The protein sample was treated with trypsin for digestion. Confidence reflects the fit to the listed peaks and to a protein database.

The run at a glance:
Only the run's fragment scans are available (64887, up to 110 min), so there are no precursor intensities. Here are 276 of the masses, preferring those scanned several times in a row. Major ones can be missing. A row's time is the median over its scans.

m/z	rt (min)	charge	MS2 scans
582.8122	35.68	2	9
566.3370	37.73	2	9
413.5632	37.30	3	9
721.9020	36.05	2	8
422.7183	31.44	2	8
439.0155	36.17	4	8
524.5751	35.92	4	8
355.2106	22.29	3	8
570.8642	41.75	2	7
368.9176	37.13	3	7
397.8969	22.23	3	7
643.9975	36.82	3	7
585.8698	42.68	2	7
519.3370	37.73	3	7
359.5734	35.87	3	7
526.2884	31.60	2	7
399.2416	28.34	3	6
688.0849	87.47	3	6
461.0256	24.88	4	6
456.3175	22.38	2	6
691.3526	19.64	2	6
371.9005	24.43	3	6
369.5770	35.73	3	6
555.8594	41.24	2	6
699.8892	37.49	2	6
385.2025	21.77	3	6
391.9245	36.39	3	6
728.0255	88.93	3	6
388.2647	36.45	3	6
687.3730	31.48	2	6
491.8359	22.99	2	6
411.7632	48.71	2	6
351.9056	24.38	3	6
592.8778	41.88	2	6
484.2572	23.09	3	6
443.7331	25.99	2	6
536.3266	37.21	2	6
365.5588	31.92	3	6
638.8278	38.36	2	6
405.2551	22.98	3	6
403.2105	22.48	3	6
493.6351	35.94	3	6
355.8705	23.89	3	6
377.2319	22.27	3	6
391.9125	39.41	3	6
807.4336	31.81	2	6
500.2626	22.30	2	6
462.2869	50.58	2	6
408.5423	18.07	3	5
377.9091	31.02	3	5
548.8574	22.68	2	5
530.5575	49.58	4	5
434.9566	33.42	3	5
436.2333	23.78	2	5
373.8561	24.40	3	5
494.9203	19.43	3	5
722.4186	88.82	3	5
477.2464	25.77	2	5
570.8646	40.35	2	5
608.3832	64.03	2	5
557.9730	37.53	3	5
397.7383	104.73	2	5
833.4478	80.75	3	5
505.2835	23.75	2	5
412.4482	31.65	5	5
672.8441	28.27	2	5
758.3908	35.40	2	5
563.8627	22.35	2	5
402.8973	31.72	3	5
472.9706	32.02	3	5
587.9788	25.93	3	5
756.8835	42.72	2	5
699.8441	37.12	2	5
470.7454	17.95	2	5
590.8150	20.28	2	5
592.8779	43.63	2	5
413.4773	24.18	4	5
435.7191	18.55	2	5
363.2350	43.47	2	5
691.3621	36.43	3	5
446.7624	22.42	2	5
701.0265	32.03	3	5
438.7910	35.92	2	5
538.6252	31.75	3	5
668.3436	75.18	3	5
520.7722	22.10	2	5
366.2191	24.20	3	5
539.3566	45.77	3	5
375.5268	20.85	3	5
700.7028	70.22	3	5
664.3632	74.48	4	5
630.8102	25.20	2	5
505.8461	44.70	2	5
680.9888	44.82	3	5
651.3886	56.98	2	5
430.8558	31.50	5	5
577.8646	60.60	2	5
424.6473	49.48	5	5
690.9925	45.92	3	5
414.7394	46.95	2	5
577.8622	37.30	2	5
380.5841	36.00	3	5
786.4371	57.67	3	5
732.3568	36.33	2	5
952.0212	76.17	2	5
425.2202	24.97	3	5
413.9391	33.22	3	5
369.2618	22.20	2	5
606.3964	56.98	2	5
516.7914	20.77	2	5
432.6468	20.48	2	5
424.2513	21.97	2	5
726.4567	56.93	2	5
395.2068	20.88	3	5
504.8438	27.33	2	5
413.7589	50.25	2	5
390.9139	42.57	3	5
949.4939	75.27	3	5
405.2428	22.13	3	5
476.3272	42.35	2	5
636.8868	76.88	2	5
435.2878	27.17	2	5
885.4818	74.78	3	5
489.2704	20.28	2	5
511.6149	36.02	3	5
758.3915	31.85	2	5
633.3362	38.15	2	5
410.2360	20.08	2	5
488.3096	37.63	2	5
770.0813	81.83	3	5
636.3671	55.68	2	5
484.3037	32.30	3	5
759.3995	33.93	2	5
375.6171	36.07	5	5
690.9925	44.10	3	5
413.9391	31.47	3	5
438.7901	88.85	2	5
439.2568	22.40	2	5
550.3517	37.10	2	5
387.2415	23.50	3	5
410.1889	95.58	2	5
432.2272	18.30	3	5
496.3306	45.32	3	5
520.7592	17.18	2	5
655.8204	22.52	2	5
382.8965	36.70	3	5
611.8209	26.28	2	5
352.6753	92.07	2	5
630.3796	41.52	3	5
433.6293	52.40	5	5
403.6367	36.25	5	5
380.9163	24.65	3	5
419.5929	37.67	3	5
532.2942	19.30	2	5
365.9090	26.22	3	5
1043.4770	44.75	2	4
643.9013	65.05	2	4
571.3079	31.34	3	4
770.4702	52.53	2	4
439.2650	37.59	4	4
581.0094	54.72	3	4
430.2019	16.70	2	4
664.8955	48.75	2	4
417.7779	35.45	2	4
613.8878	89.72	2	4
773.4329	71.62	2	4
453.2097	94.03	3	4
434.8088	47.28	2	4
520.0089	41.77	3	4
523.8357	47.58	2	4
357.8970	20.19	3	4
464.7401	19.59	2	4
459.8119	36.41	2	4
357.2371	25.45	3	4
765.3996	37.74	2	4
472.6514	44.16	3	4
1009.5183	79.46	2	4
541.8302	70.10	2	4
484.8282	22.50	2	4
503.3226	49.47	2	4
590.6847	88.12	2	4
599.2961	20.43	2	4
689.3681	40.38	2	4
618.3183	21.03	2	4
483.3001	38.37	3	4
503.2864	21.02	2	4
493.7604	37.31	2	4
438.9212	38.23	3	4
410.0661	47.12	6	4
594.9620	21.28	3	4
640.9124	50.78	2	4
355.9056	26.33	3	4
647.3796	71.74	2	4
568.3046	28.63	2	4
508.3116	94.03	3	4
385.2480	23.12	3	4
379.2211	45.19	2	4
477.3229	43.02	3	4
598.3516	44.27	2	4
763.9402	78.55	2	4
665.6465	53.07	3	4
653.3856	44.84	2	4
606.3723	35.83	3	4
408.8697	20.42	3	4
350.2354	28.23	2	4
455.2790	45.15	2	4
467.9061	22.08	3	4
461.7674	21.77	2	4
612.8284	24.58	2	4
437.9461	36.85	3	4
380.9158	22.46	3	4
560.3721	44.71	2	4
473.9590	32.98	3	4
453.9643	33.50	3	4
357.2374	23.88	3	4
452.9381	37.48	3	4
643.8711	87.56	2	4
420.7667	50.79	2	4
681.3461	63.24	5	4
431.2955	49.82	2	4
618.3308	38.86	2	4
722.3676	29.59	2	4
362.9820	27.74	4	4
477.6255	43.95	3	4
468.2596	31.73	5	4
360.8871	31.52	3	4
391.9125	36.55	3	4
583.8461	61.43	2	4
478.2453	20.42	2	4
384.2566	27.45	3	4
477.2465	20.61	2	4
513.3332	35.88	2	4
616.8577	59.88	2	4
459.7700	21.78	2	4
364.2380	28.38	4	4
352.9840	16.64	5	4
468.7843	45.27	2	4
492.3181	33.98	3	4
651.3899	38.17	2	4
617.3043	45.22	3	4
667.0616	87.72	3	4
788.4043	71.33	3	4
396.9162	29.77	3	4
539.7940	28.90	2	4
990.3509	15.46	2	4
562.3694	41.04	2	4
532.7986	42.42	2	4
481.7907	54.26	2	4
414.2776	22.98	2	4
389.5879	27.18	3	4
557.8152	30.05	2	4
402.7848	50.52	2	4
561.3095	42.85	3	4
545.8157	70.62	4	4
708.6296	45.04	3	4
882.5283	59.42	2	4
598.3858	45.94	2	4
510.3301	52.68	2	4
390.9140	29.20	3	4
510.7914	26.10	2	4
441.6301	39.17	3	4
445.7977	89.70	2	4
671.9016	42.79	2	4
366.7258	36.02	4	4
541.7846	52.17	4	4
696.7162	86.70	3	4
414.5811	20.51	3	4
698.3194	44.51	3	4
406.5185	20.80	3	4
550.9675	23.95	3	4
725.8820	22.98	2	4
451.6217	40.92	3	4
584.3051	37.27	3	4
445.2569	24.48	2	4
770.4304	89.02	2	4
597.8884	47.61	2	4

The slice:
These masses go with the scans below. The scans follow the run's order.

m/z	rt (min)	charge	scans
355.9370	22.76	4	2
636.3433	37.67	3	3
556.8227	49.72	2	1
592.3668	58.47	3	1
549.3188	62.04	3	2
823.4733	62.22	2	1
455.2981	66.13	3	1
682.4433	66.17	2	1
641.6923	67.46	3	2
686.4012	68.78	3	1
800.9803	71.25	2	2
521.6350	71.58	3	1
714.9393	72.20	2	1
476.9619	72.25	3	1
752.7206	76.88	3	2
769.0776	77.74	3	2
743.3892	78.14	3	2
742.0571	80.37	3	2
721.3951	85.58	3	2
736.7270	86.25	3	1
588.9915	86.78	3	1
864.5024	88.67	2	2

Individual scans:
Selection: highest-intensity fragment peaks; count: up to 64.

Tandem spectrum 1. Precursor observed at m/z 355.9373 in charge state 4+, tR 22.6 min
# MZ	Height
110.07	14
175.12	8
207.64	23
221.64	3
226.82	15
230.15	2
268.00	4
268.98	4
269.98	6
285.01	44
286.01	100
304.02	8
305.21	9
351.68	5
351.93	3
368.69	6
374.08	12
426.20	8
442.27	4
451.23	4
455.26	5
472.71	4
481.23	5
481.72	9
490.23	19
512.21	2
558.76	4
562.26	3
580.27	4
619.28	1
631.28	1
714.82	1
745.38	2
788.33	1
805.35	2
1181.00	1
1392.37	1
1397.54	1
Peak annotations:
110.07 → immonium H
175.12 → y1
221.64 → b1++
305.21 → cleaved tag
351.68 → prec-NH3++++
351.93 → prec-NH3++++ iso1
368.69 → y5++
426.20 → y6++
442.27 → b1
451.23 → y3
481.23 → y7-H2O++
481.72 → y7-NH3++
490.23 → y7++
562.26 → y4-H2O
580.27 → y4
Suggested sequence: (tmtpro)-HQDREFER (0.99)

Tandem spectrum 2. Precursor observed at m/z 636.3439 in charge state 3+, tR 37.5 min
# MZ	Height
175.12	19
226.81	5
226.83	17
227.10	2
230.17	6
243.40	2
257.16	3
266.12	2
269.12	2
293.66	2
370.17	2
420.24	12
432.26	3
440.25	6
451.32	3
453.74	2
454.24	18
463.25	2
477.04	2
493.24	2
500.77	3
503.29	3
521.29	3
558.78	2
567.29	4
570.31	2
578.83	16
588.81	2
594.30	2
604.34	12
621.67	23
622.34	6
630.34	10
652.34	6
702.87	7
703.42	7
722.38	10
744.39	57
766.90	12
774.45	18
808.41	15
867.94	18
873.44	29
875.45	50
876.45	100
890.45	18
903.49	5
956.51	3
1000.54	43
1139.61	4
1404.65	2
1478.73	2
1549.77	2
Peak annotations:
175.12 → y1
227.10 → internal PE
257.16 → y2-NH3
420.24 → b1
432.26 → y4
454.24 → b5++
500.77 → y10++
503.29 → y5
521.29 → b2
558.78 → b7-NH3++
567.29 → b7++
570.31 → y11-NH3++
578.83 → y11++
594.30 → b8-NH3++
604.34 → y6
622.34 → b3
630.34 → prec-H2O+++
652.34 → b9++
702.87 → b10++
703.42 → y7
744.39 → y14++
766.90 → b12++
774.45 → y8
808.41 → b13-H2O++
890.45 → b5-NH3
903.49 → y9
1000.54 → y10
1139.61 → y11-NH3
Suggested sequence: (tmtpro)-DTTERPEAVTAGTVR (0.99)

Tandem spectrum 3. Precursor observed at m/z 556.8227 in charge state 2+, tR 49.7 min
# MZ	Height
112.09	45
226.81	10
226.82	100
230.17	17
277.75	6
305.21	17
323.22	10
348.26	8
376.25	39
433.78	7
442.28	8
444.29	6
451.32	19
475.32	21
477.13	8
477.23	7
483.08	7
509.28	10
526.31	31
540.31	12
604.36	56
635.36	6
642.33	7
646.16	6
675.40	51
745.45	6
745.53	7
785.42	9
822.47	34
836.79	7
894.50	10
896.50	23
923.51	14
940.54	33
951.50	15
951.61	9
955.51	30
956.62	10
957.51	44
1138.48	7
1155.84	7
Peak annotations: no ion series assigned
Suggested sequence: unknown

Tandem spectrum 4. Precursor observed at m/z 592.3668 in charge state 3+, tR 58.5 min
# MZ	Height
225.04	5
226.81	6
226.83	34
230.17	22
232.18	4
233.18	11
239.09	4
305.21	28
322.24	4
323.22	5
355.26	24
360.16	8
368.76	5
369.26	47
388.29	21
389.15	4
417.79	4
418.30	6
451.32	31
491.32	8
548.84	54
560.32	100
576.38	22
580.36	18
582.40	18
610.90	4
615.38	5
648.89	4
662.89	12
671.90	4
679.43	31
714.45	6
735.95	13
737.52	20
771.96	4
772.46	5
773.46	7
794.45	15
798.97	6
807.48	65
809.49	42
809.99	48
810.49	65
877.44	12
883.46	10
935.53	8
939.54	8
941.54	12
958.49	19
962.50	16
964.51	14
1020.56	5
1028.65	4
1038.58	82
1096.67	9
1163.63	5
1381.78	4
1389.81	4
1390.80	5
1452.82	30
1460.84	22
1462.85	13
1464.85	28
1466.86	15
Peak annotations:
305.21 → cleaved tag
360.16 → internal PFD
369.26 → b1++
417.79 → b2++
451.32 → y1
491.32 → b3++
548.84 → b4++
580.36 → y2
662.89 → b6++
679.43 → y3
737.52 → b1
794.45 → y4
1020.56 → y6-H2O
1038.58 → y6
1096.67 → b4
Suggested sequence: (tmtpro)-K(tmtpro)PFDVEK(tmtpro) (0.99)

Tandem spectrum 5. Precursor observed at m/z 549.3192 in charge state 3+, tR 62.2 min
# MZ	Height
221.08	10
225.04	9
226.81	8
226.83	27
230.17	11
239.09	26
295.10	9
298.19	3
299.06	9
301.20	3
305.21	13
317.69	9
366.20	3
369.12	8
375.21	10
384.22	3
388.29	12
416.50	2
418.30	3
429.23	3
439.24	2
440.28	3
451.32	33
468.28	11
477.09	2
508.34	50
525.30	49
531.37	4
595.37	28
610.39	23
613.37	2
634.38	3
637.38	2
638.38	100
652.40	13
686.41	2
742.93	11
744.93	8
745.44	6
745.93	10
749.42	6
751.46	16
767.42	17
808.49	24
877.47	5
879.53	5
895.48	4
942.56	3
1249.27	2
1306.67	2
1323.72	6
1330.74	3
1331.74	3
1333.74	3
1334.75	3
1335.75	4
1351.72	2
Peak annotations:
298.19 → y3++
305.21 → cleaved tag
317.69 → y4-H2O++
375.21 → y5-H2O++
384.22 → y5++
439.24 → y7-H2O++
440.28 → a1
451.32 → y1
468.28 → b1
508.34 → y2
525.30 → b2
595.37 → y3
610.39 → a3
634.38 → y4-H2O
638.38 → b3
652.40 → y4
749.42 → y5-H2O
751.46 → b4
767.42 → y5
808.49 → b5
877.47 → y7-H2O
879.53 → b6
895.48 → y7
Suggested sequence: (tmtpro)-YGLIGAN(deam)GSGK(tmtpro) (0.90)

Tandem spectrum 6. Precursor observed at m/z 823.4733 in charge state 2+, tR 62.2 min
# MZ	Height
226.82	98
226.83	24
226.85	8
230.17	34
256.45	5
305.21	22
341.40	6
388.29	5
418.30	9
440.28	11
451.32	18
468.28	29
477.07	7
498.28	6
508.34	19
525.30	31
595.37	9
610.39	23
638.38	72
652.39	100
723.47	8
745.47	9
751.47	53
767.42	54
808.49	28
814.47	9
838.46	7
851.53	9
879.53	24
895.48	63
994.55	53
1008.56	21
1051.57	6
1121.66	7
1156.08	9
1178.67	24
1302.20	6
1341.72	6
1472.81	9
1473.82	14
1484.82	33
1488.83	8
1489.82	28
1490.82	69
The same neutral mass as scan 5, at another charge and at about the same time. Recurring here: scan 5's b5, b6, y1, y2, y3, y4, y5 and y7.
Peak annotations:
305.21 → cleaved tag
440.28 → a1
451.32 → y1
468.28 → b1
508.34 → y2
525.30 → b2
595.37 → y3
610.39 → a3
638.38 → b3
652.39 → y4
723.47 → a4
751.47 → b4
767.42 → y5
808.49 → b5
814.47 → prec-H2O++
838.46 → y6
851.53 → a6
879.53 → b6
895.48 → y7
994.55 → b7
1008.56 → y8
1051.57 → b8
1178.67 → y10
Suggested sequence: (tmtpro)-YGLIGAN(deam)GSGK(tmtpro) (0.99)

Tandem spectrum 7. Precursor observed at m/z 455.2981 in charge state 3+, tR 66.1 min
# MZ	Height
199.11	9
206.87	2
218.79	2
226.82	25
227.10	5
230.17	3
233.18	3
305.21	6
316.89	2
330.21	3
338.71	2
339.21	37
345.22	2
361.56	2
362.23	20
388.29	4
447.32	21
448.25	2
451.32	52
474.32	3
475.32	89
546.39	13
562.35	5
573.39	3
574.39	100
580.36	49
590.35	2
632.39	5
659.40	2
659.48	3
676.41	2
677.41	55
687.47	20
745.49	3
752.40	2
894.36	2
Peak annotations:
199.11 → internal PE-CO
227.10 → internal PE
305.21 → cleaved tag
330.21 → y3-H2O++
339.21 → y3++
362.23 → b1
447.32 → a2
451.32 → y1
475.32 → b2
546.39 → a3
562.35 → y2-H2O
574.39 → b3
580.36 → y2
659.40 → y3-H2O
659.48 → a4
677.41 → y3
687.47 → b4
Suggested sequence: (tmtpro)-GIVLPEK(tmtpro) (0.98)

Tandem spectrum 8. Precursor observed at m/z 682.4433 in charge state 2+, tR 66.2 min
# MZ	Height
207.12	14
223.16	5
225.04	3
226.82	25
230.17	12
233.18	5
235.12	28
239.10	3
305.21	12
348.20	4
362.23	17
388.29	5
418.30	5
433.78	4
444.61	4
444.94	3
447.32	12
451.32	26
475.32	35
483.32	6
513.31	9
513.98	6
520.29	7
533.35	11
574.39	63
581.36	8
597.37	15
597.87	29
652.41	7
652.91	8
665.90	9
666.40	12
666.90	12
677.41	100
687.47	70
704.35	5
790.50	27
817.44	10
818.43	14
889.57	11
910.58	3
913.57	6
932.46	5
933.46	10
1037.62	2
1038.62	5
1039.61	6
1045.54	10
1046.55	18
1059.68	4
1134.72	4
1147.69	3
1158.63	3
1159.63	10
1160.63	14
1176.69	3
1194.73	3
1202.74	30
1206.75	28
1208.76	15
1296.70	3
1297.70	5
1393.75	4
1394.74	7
Same neutral mass as scan 7, at another charge and at about the same time. Shared peaks include scan 7's b1, b2, b3, b4, y1 and y3.
Peak annotations:
305.21 → cleaved tag
362.23 → b1
447.32 → a2
451.32 → y1
475.32 → b2
574.39 → b3
677.41 → y3
687.47 → b4
790.50 → y4
889.57 → y5
913.57 → b6
Suggested sequence: (tmtpro)-GIVLPEK(tmtpro) (0.90)
Likely interfering peptide: (tmtpro)-EK(tmtpro)VVEHPHILDIAQQAMR (4+, m/z 681.39): y6 704.35, y7 817.44, y8 932.46, y9 1045.54, y10 1158.63

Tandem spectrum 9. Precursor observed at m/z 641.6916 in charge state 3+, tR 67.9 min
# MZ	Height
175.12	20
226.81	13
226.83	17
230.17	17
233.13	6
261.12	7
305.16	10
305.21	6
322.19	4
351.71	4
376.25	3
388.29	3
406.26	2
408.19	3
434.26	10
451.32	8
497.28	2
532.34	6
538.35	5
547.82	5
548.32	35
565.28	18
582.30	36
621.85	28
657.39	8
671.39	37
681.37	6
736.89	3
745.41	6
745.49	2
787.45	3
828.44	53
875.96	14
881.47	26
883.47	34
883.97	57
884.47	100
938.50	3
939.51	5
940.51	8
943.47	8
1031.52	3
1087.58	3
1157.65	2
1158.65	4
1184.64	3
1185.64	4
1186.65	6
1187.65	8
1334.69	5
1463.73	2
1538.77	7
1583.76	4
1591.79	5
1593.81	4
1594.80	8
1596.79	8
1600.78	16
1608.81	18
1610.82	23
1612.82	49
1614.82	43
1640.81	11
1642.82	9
Peak annotations:
175.12 → y1
305.16 → y2-NH3
305.21 → cleaved tag
322.19 → y2
406.26 → a1
408.19 → internal PYF
434.26 → b1
548.32 → b4++
565.28 → y4-NH3
582.30 → y4
621.85 → b5++
671.39 → b6++
681.37 → y5
736.89 → y9-NH3++
745.41 → y9++
828.44 → y6
943.47 → y7
Suggested sequence: (tmtpro)-ENK(tmtpro)DFVPYFR (0.99)

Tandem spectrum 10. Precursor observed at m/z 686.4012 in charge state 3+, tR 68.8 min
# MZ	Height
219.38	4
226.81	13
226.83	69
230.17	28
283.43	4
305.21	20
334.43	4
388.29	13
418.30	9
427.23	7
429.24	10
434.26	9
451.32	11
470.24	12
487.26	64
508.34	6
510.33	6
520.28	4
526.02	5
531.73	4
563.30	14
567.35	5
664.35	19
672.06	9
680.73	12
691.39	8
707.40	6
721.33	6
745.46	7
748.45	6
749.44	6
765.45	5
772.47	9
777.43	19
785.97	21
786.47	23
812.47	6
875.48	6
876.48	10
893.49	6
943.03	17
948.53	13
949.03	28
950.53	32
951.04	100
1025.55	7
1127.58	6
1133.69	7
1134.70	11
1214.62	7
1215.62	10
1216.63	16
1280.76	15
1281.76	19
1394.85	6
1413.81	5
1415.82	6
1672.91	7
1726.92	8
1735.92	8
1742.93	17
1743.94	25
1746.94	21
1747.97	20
Peak annotations:
305.21 → cleaved tag
434.26 → b1
470.24 → y5-NH3
487.26 → y5
563.30 → b2
567.35 → y8++
664.35 → b3
749.44 → a4
777.43 → b4
785.97 → b8++
786.47 → b8++ iso1
812.47 → y12++
1025.55 → b6
1133.69 → y8
1280.76 → y9
1281.76 → y9 iso1
Suggested sequence: (tmtpro)-EETIFTLK(tmtpro)PGTGR (0.99)

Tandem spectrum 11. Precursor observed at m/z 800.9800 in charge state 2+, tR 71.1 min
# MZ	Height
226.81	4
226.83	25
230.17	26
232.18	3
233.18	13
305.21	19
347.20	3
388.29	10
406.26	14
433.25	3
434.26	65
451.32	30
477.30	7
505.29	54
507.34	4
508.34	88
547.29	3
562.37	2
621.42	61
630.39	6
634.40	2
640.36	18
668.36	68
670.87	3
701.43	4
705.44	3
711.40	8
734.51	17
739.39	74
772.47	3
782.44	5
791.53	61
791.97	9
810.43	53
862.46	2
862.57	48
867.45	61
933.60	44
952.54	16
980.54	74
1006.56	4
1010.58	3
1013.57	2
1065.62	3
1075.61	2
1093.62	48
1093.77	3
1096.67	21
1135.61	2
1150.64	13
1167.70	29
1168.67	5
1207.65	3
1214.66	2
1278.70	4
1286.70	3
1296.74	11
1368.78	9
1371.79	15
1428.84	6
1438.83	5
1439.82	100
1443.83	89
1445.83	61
Peak annotations:
305.21 → cleaved tag
406.26 → a1
434.26 → b1
451.32 → y1
477.30 → a2
505.29 → b2
508.34 → y2
621.42 → y3
640.36 → a3
668.36 → b3
711.40 → a4
734.51 → y4
739.39 → b4
782.44 → a5
791.53 → y5
791.97 → prec-H2O++
810.43 → b5
862.57 → y6
867.45 → b6
933.60 → y7
952.54 → a7
980.54 → b7
1065.62 → a8
1075.61 → b8-H2O
1093.62 → b8
1096.67 → y8
1150.64 → b9
1167.70 → y9
Suggested sequence: (tmtpro)-EAYAAGLLGK(tmtpro) (0.99)

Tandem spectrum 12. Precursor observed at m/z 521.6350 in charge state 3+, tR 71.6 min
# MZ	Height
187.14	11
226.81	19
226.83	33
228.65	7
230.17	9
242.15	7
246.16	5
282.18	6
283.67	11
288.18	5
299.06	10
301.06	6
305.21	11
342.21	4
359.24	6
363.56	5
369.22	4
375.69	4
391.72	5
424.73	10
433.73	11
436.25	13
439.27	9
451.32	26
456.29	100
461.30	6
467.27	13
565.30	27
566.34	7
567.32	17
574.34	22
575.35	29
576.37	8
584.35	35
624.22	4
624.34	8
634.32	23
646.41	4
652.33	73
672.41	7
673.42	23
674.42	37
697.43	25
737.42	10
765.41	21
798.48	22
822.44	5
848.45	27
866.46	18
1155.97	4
Peak annotations:
228.65 → y4++
242.15 → internal LQ
246.16 → y2
282.18 → internal PIA
305.21 → cleaved tag
342.21 → y3-NH3
359.24 → y3
436.25 → b1
439.27 → y4-NH3
456.29 → y4
565.30 → b2
567.32 → y5-NH3
584.35 → y5
624.34 → a3
634.32 → b3-H2O
652.33 → b3
697.43 → y6
737.42 → a4
765.41 → b4
798.48 → y7
848.45 → b5-H2O
866.46 → b5
Suggested sequence: (tmtpro)-MESLTLQPIAR (0.99)

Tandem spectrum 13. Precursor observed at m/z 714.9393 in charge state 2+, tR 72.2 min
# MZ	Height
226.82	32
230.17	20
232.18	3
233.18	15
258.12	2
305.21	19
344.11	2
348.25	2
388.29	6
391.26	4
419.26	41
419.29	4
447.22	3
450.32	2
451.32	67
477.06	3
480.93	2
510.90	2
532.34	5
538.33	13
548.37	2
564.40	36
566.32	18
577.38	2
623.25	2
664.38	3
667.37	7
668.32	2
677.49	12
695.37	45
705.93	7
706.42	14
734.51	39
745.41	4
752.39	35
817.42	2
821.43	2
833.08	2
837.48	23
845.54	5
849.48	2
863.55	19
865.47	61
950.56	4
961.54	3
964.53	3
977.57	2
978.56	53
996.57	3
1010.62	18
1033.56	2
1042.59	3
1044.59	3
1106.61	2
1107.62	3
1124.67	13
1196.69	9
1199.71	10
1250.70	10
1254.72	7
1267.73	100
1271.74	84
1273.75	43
Peak annotations:
305.21 → cleaved tag
391.26 → a1
419.26 → b1
447.22 → internal FEGL
451.32 → y1
538.33 → a2
564.40 → y2
566.32 → b2
667.37 → a3
677.49 → y3
695.37 → b3
705.93 → prec-H2O++
706.42 → prec-NH3++
734.51 → y4
752.39 → b4
837.48 → a5
845.54 → y5-H2O
863.55 → y5
865.47 → b5
950.56 → a6
961.54 → b6-NH3
978.56 → b6
1010.62 → y6
Suggested sequence: (tmtpro)-NFEGLIK(tmtpro) (0.99)

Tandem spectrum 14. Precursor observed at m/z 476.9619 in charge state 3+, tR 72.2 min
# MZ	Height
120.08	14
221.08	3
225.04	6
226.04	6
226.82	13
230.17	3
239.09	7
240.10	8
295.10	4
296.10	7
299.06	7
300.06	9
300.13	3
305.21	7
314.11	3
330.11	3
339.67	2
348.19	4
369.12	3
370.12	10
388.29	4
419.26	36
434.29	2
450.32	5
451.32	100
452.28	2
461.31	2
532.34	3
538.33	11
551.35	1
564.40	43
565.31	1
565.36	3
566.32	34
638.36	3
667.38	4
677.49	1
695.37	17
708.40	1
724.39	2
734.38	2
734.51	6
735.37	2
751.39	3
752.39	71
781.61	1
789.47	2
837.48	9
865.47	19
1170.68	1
The same neutral mass as scan 13, in a different charge state and at about the same time. Shared peaks include that scan's b2, b3, b4, b5, y1, y2, y3 and y4.
Peak annotations:
120.08 → immonium F
305.21 → cleaved tag
419.26 → b1
434.29 → y1-NH3
451.32 → y1
538.33 → a2
564.40 → y2
566.32 → b2
667.38 → a3
677.49 → y3
695.37 → b3
724.39 → a4
734.38 → b4-H2O
734.51 → y4
735.37 → b4-NH3
752.39 → b4
837.48 → a5
865.47 → b5
Suggested sequence: (tmtpro)-NFEGLIK(tmtpro) (0.99)

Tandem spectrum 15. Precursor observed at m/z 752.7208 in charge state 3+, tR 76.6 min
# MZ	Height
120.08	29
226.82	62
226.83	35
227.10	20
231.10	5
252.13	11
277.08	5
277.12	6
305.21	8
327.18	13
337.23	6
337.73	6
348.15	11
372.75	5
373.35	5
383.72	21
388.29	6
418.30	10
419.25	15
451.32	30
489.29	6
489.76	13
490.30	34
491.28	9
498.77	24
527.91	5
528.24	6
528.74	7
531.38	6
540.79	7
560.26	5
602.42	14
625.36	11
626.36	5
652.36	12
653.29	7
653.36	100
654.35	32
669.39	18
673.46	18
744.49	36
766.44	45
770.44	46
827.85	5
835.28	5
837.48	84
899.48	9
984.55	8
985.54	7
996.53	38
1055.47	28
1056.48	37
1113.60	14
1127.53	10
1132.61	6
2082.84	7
Peak annotations:
120.08 → immonium F
227.10 → internal PE
231.10 → internal ET
277.08 → internal EM(ox)
277.12 → internal FE
305.21 → cleaved tag
348.15 → internal AFE
451.32 → y1
489.76 → y5-H2O++
490.30 → b2
498.77 → y5++
625.36 → a3
652.36 → y2-NH3
653.36 → b3
669.39 → y2
766.44 → b4
770.44 → y3
837.48 → b5
899.48 → y4
984.55 → b6
996.53 → y5
1113.60 → b7
Suggested sequence: (tmtpro)-NAYIAFEM(ox)PETW(diox)K(tmtpro) (0.90)

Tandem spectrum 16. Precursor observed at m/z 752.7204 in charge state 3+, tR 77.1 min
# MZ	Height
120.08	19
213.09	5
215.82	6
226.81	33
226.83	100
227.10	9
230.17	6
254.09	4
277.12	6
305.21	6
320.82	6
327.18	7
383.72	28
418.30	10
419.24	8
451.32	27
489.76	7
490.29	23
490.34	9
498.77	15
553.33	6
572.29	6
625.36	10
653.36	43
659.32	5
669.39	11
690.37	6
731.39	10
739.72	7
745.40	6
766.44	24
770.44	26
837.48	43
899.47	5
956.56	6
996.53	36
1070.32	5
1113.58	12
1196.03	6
Same precursor as scan 15. Shared peaks include scan 15's b5, b7, y1, y2, y3, y4, y5 and y5++.
Peak annotations:
120.08 → immonium F
227.10 → internal PE
277.12 → internal FE
305.21 → cleaved tag
451.32 → y1
489.76 → y5-H2O++
490.29 → b2
498.77 → y5++
572.29 → y6++
625.36 → a3
653.36 → b3
669.39 → y2
766.44 → b4
770.44 → y3
837.48 → b5
899.47 → y4
996.53 → y5
1113.58 → b7
Suggested sequence: (tmtpro)-NAYIAFEM(ox)PETW(diox)K(tmtpro) (0.90)

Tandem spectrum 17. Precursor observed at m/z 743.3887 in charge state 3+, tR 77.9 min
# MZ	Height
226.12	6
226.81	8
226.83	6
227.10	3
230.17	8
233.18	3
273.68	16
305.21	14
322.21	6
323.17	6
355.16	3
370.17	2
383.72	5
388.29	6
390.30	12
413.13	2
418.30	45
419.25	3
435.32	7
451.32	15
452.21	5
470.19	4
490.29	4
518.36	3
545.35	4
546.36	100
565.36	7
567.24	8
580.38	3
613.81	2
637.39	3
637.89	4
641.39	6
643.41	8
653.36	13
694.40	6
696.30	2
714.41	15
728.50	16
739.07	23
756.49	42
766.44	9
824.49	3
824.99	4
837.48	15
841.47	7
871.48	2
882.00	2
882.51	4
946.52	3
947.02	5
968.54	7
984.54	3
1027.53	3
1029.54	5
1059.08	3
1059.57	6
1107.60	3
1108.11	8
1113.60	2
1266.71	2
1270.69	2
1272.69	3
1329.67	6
Peak annotations:
305.21 → cleaved tag
451.32 → y1
490.29 → b2
613.81 → y7-H2O++
641.39 → y2
653.36 → b3
766.44 → b4
837.48 → b5
871.48 → y4
968.54 → y5
984.54 → b6
1113.60 → b7
Suggested sequence: (tmtpro)-NAYIAFEM(ox)PETW(kyn)K(tmtpro) (0.40) / anything else (0.60)

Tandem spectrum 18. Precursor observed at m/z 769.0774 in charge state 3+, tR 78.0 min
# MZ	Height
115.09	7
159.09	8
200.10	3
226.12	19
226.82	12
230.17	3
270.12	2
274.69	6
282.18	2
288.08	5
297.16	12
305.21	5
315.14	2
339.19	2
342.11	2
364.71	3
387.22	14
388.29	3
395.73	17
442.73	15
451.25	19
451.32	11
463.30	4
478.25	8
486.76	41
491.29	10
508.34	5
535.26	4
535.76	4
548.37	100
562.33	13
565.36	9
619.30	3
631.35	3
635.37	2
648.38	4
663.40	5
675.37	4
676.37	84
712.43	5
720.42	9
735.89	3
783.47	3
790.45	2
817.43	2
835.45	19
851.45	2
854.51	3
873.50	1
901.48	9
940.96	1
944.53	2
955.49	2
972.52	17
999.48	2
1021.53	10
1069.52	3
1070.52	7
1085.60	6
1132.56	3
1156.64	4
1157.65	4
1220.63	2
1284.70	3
Peak annotations:
159.09 → immonium W
200.10 → internal QA
226.12 → internal PQ
274.69 → y2++
288.08 → internal N(deam)GD
297.16 → internal PQA
305.21 → cleaved tag
315.14 → internal QW
451.32 → y1
463.30 → a1
491.29 → b1
548.37 → y2
562.33 → b2
648.38 → a3
663.40 → y3
676.37 → b3
720.42 → y4
817.43 → y5-H2O
835.45 → y5
901.48 → b5
944.53 → a6
955.49 → b6-NH3
972.52 → b6
1021.53 → y6
1085.60 → b7
1132.56 → y7-NH3
1156.64 → b8
1157.65 → b8 iso1
1220.63 → y8
1284.70 → b9
Suggested sequence: (tmtpro)-WANPQALAQWN(deam)GDPK(tmtpro) (0.99)

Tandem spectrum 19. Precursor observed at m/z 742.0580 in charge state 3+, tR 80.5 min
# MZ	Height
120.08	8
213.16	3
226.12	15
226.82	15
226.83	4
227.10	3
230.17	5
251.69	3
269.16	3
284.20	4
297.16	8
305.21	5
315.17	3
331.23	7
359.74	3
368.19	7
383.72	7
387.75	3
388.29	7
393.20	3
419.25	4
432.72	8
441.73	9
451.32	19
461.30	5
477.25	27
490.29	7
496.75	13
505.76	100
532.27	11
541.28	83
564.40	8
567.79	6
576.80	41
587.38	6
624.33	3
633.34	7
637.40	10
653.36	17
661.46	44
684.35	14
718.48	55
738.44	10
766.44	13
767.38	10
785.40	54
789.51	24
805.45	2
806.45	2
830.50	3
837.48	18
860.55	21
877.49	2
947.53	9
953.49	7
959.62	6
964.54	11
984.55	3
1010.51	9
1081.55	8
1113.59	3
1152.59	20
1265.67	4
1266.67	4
Compared with scan 16, this peptide measures about 31.99 Da lighter. Shared peaks include that scan's b2, b3, b4, b5, b7 and y1. Shifted by that mass: that scan's y2 to 637.40, y3 to 738.44, y5 to 964.54.
Peak annotations:
120.08 → immonium F
305.21 → cleaved tag
451.32 → y1
490.29 → b2
637.40 → y2
653.36 → b3
738.44 → y3
766.44 → b4
837.48 → b5
964.54 → y5
984.55 → b6
1113.59 → b7
Suggested sequence: (tmtpro)-NAYIAFEM(ox)PETWK(tmtpro) (0.90)
Likely interfering peptide: (tmtpro)-YTDTPAGAALVAAGPK(tmtpro)L (3+, m/z 742.10): y2 564.40, y3 661.46, b3 684.35, y4 718.48, b4 785.40, y5 789.51, y6 860.55, b6 953.49, y7 959.62, b7 1010.51, b8 1081.55, b9 1152.59, b10 1265.67

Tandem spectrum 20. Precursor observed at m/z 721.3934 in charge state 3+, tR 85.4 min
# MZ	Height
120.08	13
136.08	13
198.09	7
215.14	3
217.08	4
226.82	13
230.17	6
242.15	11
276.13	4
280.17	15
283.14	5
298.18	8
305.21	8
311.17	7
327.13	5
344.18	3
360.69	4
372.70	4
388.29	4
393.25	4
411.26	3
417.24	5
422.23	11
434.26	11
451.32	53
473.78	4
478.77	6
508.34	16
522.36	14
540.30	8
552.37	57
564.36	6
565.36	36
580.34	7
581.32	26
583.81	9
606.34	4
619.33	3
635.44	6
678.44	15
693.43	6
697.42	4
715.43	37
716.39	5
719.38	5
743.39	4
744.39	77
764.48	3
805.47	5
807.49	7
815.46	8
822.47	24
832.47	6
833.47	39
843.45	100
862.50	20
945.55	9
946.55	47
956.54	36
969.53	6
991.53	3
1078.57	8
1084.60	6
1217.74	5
Peak annotations:
120.08 → immonium F
136.08 → immonium Y
217.08 → internal SE
242.15 → internal LQ
305.21 → cleaved tag
434.26 → b1
451.32 → y1
552.37 → y2
581.32 → b2
697.42 → y3-H2O
715.43 → y3
716.39 → a3
744.39 → b3
815.46 → a4
843.45 → b4
862.50 → y4
956.54 → b5
991.53 → y5
1078.57 → y6
1084.60 → b6
Suggested sequence: (tmtpro)-EFYVLQSEFYTK(tmtpro) (0.99)

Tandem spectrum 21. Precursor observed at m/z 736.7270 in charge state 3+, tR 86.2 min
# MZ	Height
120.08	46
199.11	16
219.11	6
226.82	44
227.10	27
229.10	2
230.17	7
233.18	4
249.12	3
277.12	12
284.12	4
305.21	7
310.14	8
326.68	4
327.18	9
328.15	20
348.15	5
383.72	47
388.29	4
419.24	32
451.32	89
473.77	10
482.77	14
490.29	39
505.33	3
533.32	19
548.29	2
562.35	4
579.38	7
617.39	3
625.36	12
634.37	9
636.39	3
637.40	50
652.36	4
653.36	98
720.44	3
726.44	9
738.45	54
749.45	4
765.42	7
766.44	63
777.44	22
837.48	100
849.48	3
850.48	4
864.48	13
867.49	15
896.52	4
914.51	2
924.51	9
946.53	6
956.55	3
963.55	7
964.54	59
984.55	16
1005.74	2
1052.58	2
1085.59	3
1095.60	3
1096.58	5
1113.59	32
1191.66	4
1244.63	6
Compared with scan 19, this peptide measures about 15.99 Da lighter. The peaks in common include scan 19's b4, b5, b6, b7, y1, y2, y3 and y5.
Peak annotations:
120.08 → immonium F
199.11 → internal PE-CO
219.11 → internal AF
227.10 → internal PE
229.10 → internal MP
249.12 → internal FE-CO
277.12 → internal FE
305.21 → cleaved tag
310.14 → internal PET-H2O
328.15 → internal PET
348.15 → internal AFE
451.32 → y1
473.77 → y5-H2O++
482.77 → y5++
490.29 → b2
548.29 → y6++
625.36 → a3
637.40 → y2
653.36 → b3
720.44 → y3-H2O
738.45 → y3
766.44 → b4
837.48 → b5
849.48 → y4-H2O
867.49 → y4
946.53 → y5-H2O
956.55 → a6
964.54 → y5
984.55 → b6
1085.59 → a7
1113.59 → b7
1244.63 → b8
Suggested sequence: (tmtpro)-NAYIAFEMPETWK(tmtpro) (0.99)

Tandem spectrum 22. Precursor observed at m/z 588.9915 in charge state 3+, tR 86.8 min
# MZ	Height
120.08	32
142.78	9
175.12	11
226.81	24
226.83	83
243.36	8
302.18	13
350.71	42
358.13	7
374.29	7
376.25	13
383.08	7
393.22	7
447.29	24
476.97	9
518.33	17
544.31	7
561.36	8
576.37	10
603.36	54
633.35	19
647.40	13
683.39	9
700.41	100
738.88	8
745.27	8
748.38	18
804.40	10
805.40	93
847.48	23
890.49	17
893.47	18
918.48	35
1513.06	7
Peak annotations:
120.08 → immonium F
175.12 → y1
302.18 → y5++
350.71 → y6++
376.25 → b1
393.22 → y3
447.29 → b2
518.33 → b3
603.36 → y5
633.35 → b4
683.39 → y6-NH3
700.41 → y6
748.38 → b5
805.40 → b6
847.48 → y7
890.49 → a7
918.48 → b7
Suggested sequence: (tmtpro)-AAADDGLFPPIFAR (0.99)

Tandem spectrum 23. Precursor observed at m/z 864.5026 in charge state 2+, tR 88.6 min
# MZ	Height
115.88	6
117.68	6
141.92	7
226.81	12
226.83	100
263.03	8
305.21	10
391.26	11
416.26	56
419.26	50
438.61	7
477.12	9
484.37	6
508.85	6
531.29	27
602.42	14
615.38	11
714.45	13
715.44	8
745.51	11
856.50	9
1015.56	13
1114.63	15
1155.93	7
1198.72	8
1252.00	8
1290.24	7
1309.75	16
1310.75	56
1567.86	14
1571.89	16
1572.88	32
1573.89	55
Peak annotations:
305.21 → cleaved tag
391.26 → a1
416.26 → y4
419.26 → b1
531.29 → y5
615.38 → b3
714.45 → b4
1309.75 → y13
Suggested sequence: (tmtpro)-NPVVAALLDDGLAR (0.90)

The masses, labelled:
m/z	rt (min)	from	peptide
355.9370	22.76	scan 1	(tmtpro)-HQDREFER
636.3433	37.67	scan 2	(tmtpro)-DTTERPEAVTAGTVR
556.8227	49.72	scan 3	not assigned
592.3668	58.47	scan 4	(tmtpro)-K(tmtpro)PFDVEK(tmtpro)
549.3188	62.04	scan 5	(tmtpro)-YGLIGAN(deam)GSGK(tmtpro)
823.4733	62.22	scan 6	(tmtpro)-YGLIGAN(deam)GSGK(tmtpro)
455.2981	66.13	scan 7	(tmtpro)-GIVLPEK(tmtpro)
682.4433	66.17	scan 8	(tmtpro)-GIVLPEK(tmtpro)
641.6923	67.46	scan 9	(tmtpro)-ENK(tmtpro)DFVPYFR
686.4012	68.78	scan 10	(tmtpro)-EETIFTLK(tmtpro)PGTGR
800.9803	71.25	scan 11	(tmtpro)-EAYAAGLLGK(tmtpro)
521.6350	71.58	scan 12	(tmtpro)-MESLTLQPIAR
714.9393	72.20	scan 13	(tmtpro)-NFEGLIK(tmtpro)
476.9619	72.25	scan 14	(tmtpro)-NFEGLIK(tmtpro)
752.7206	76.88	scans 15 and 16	(tmtpro)-NAYIAFEM(ox)PETW(diox)K(tmtpro)
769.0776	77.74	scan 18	(tmtpro)-WANPQALAQWN(deam)GDPK(tmtpro)
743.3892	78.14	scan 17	(tmtpro)-NAYIAFEM(ox)PETW(kyn)K(tmtpro) (only a guess)
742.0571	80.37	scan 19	(tmtpro)-NAYIAFEM(ox)PETWK(tmtpro)
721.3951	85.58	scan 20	(tmtpro)-EFYVLQSEFYTK(tmtpro)
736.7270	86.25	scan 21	(tmtpro)-NAYIAFEMPETWK(tmtpro)
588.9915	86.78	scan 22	(tmtpro)-AAADDGLFPPIFAR
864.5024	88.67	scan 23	(tmtpro)-NPVVAALLDDGLAR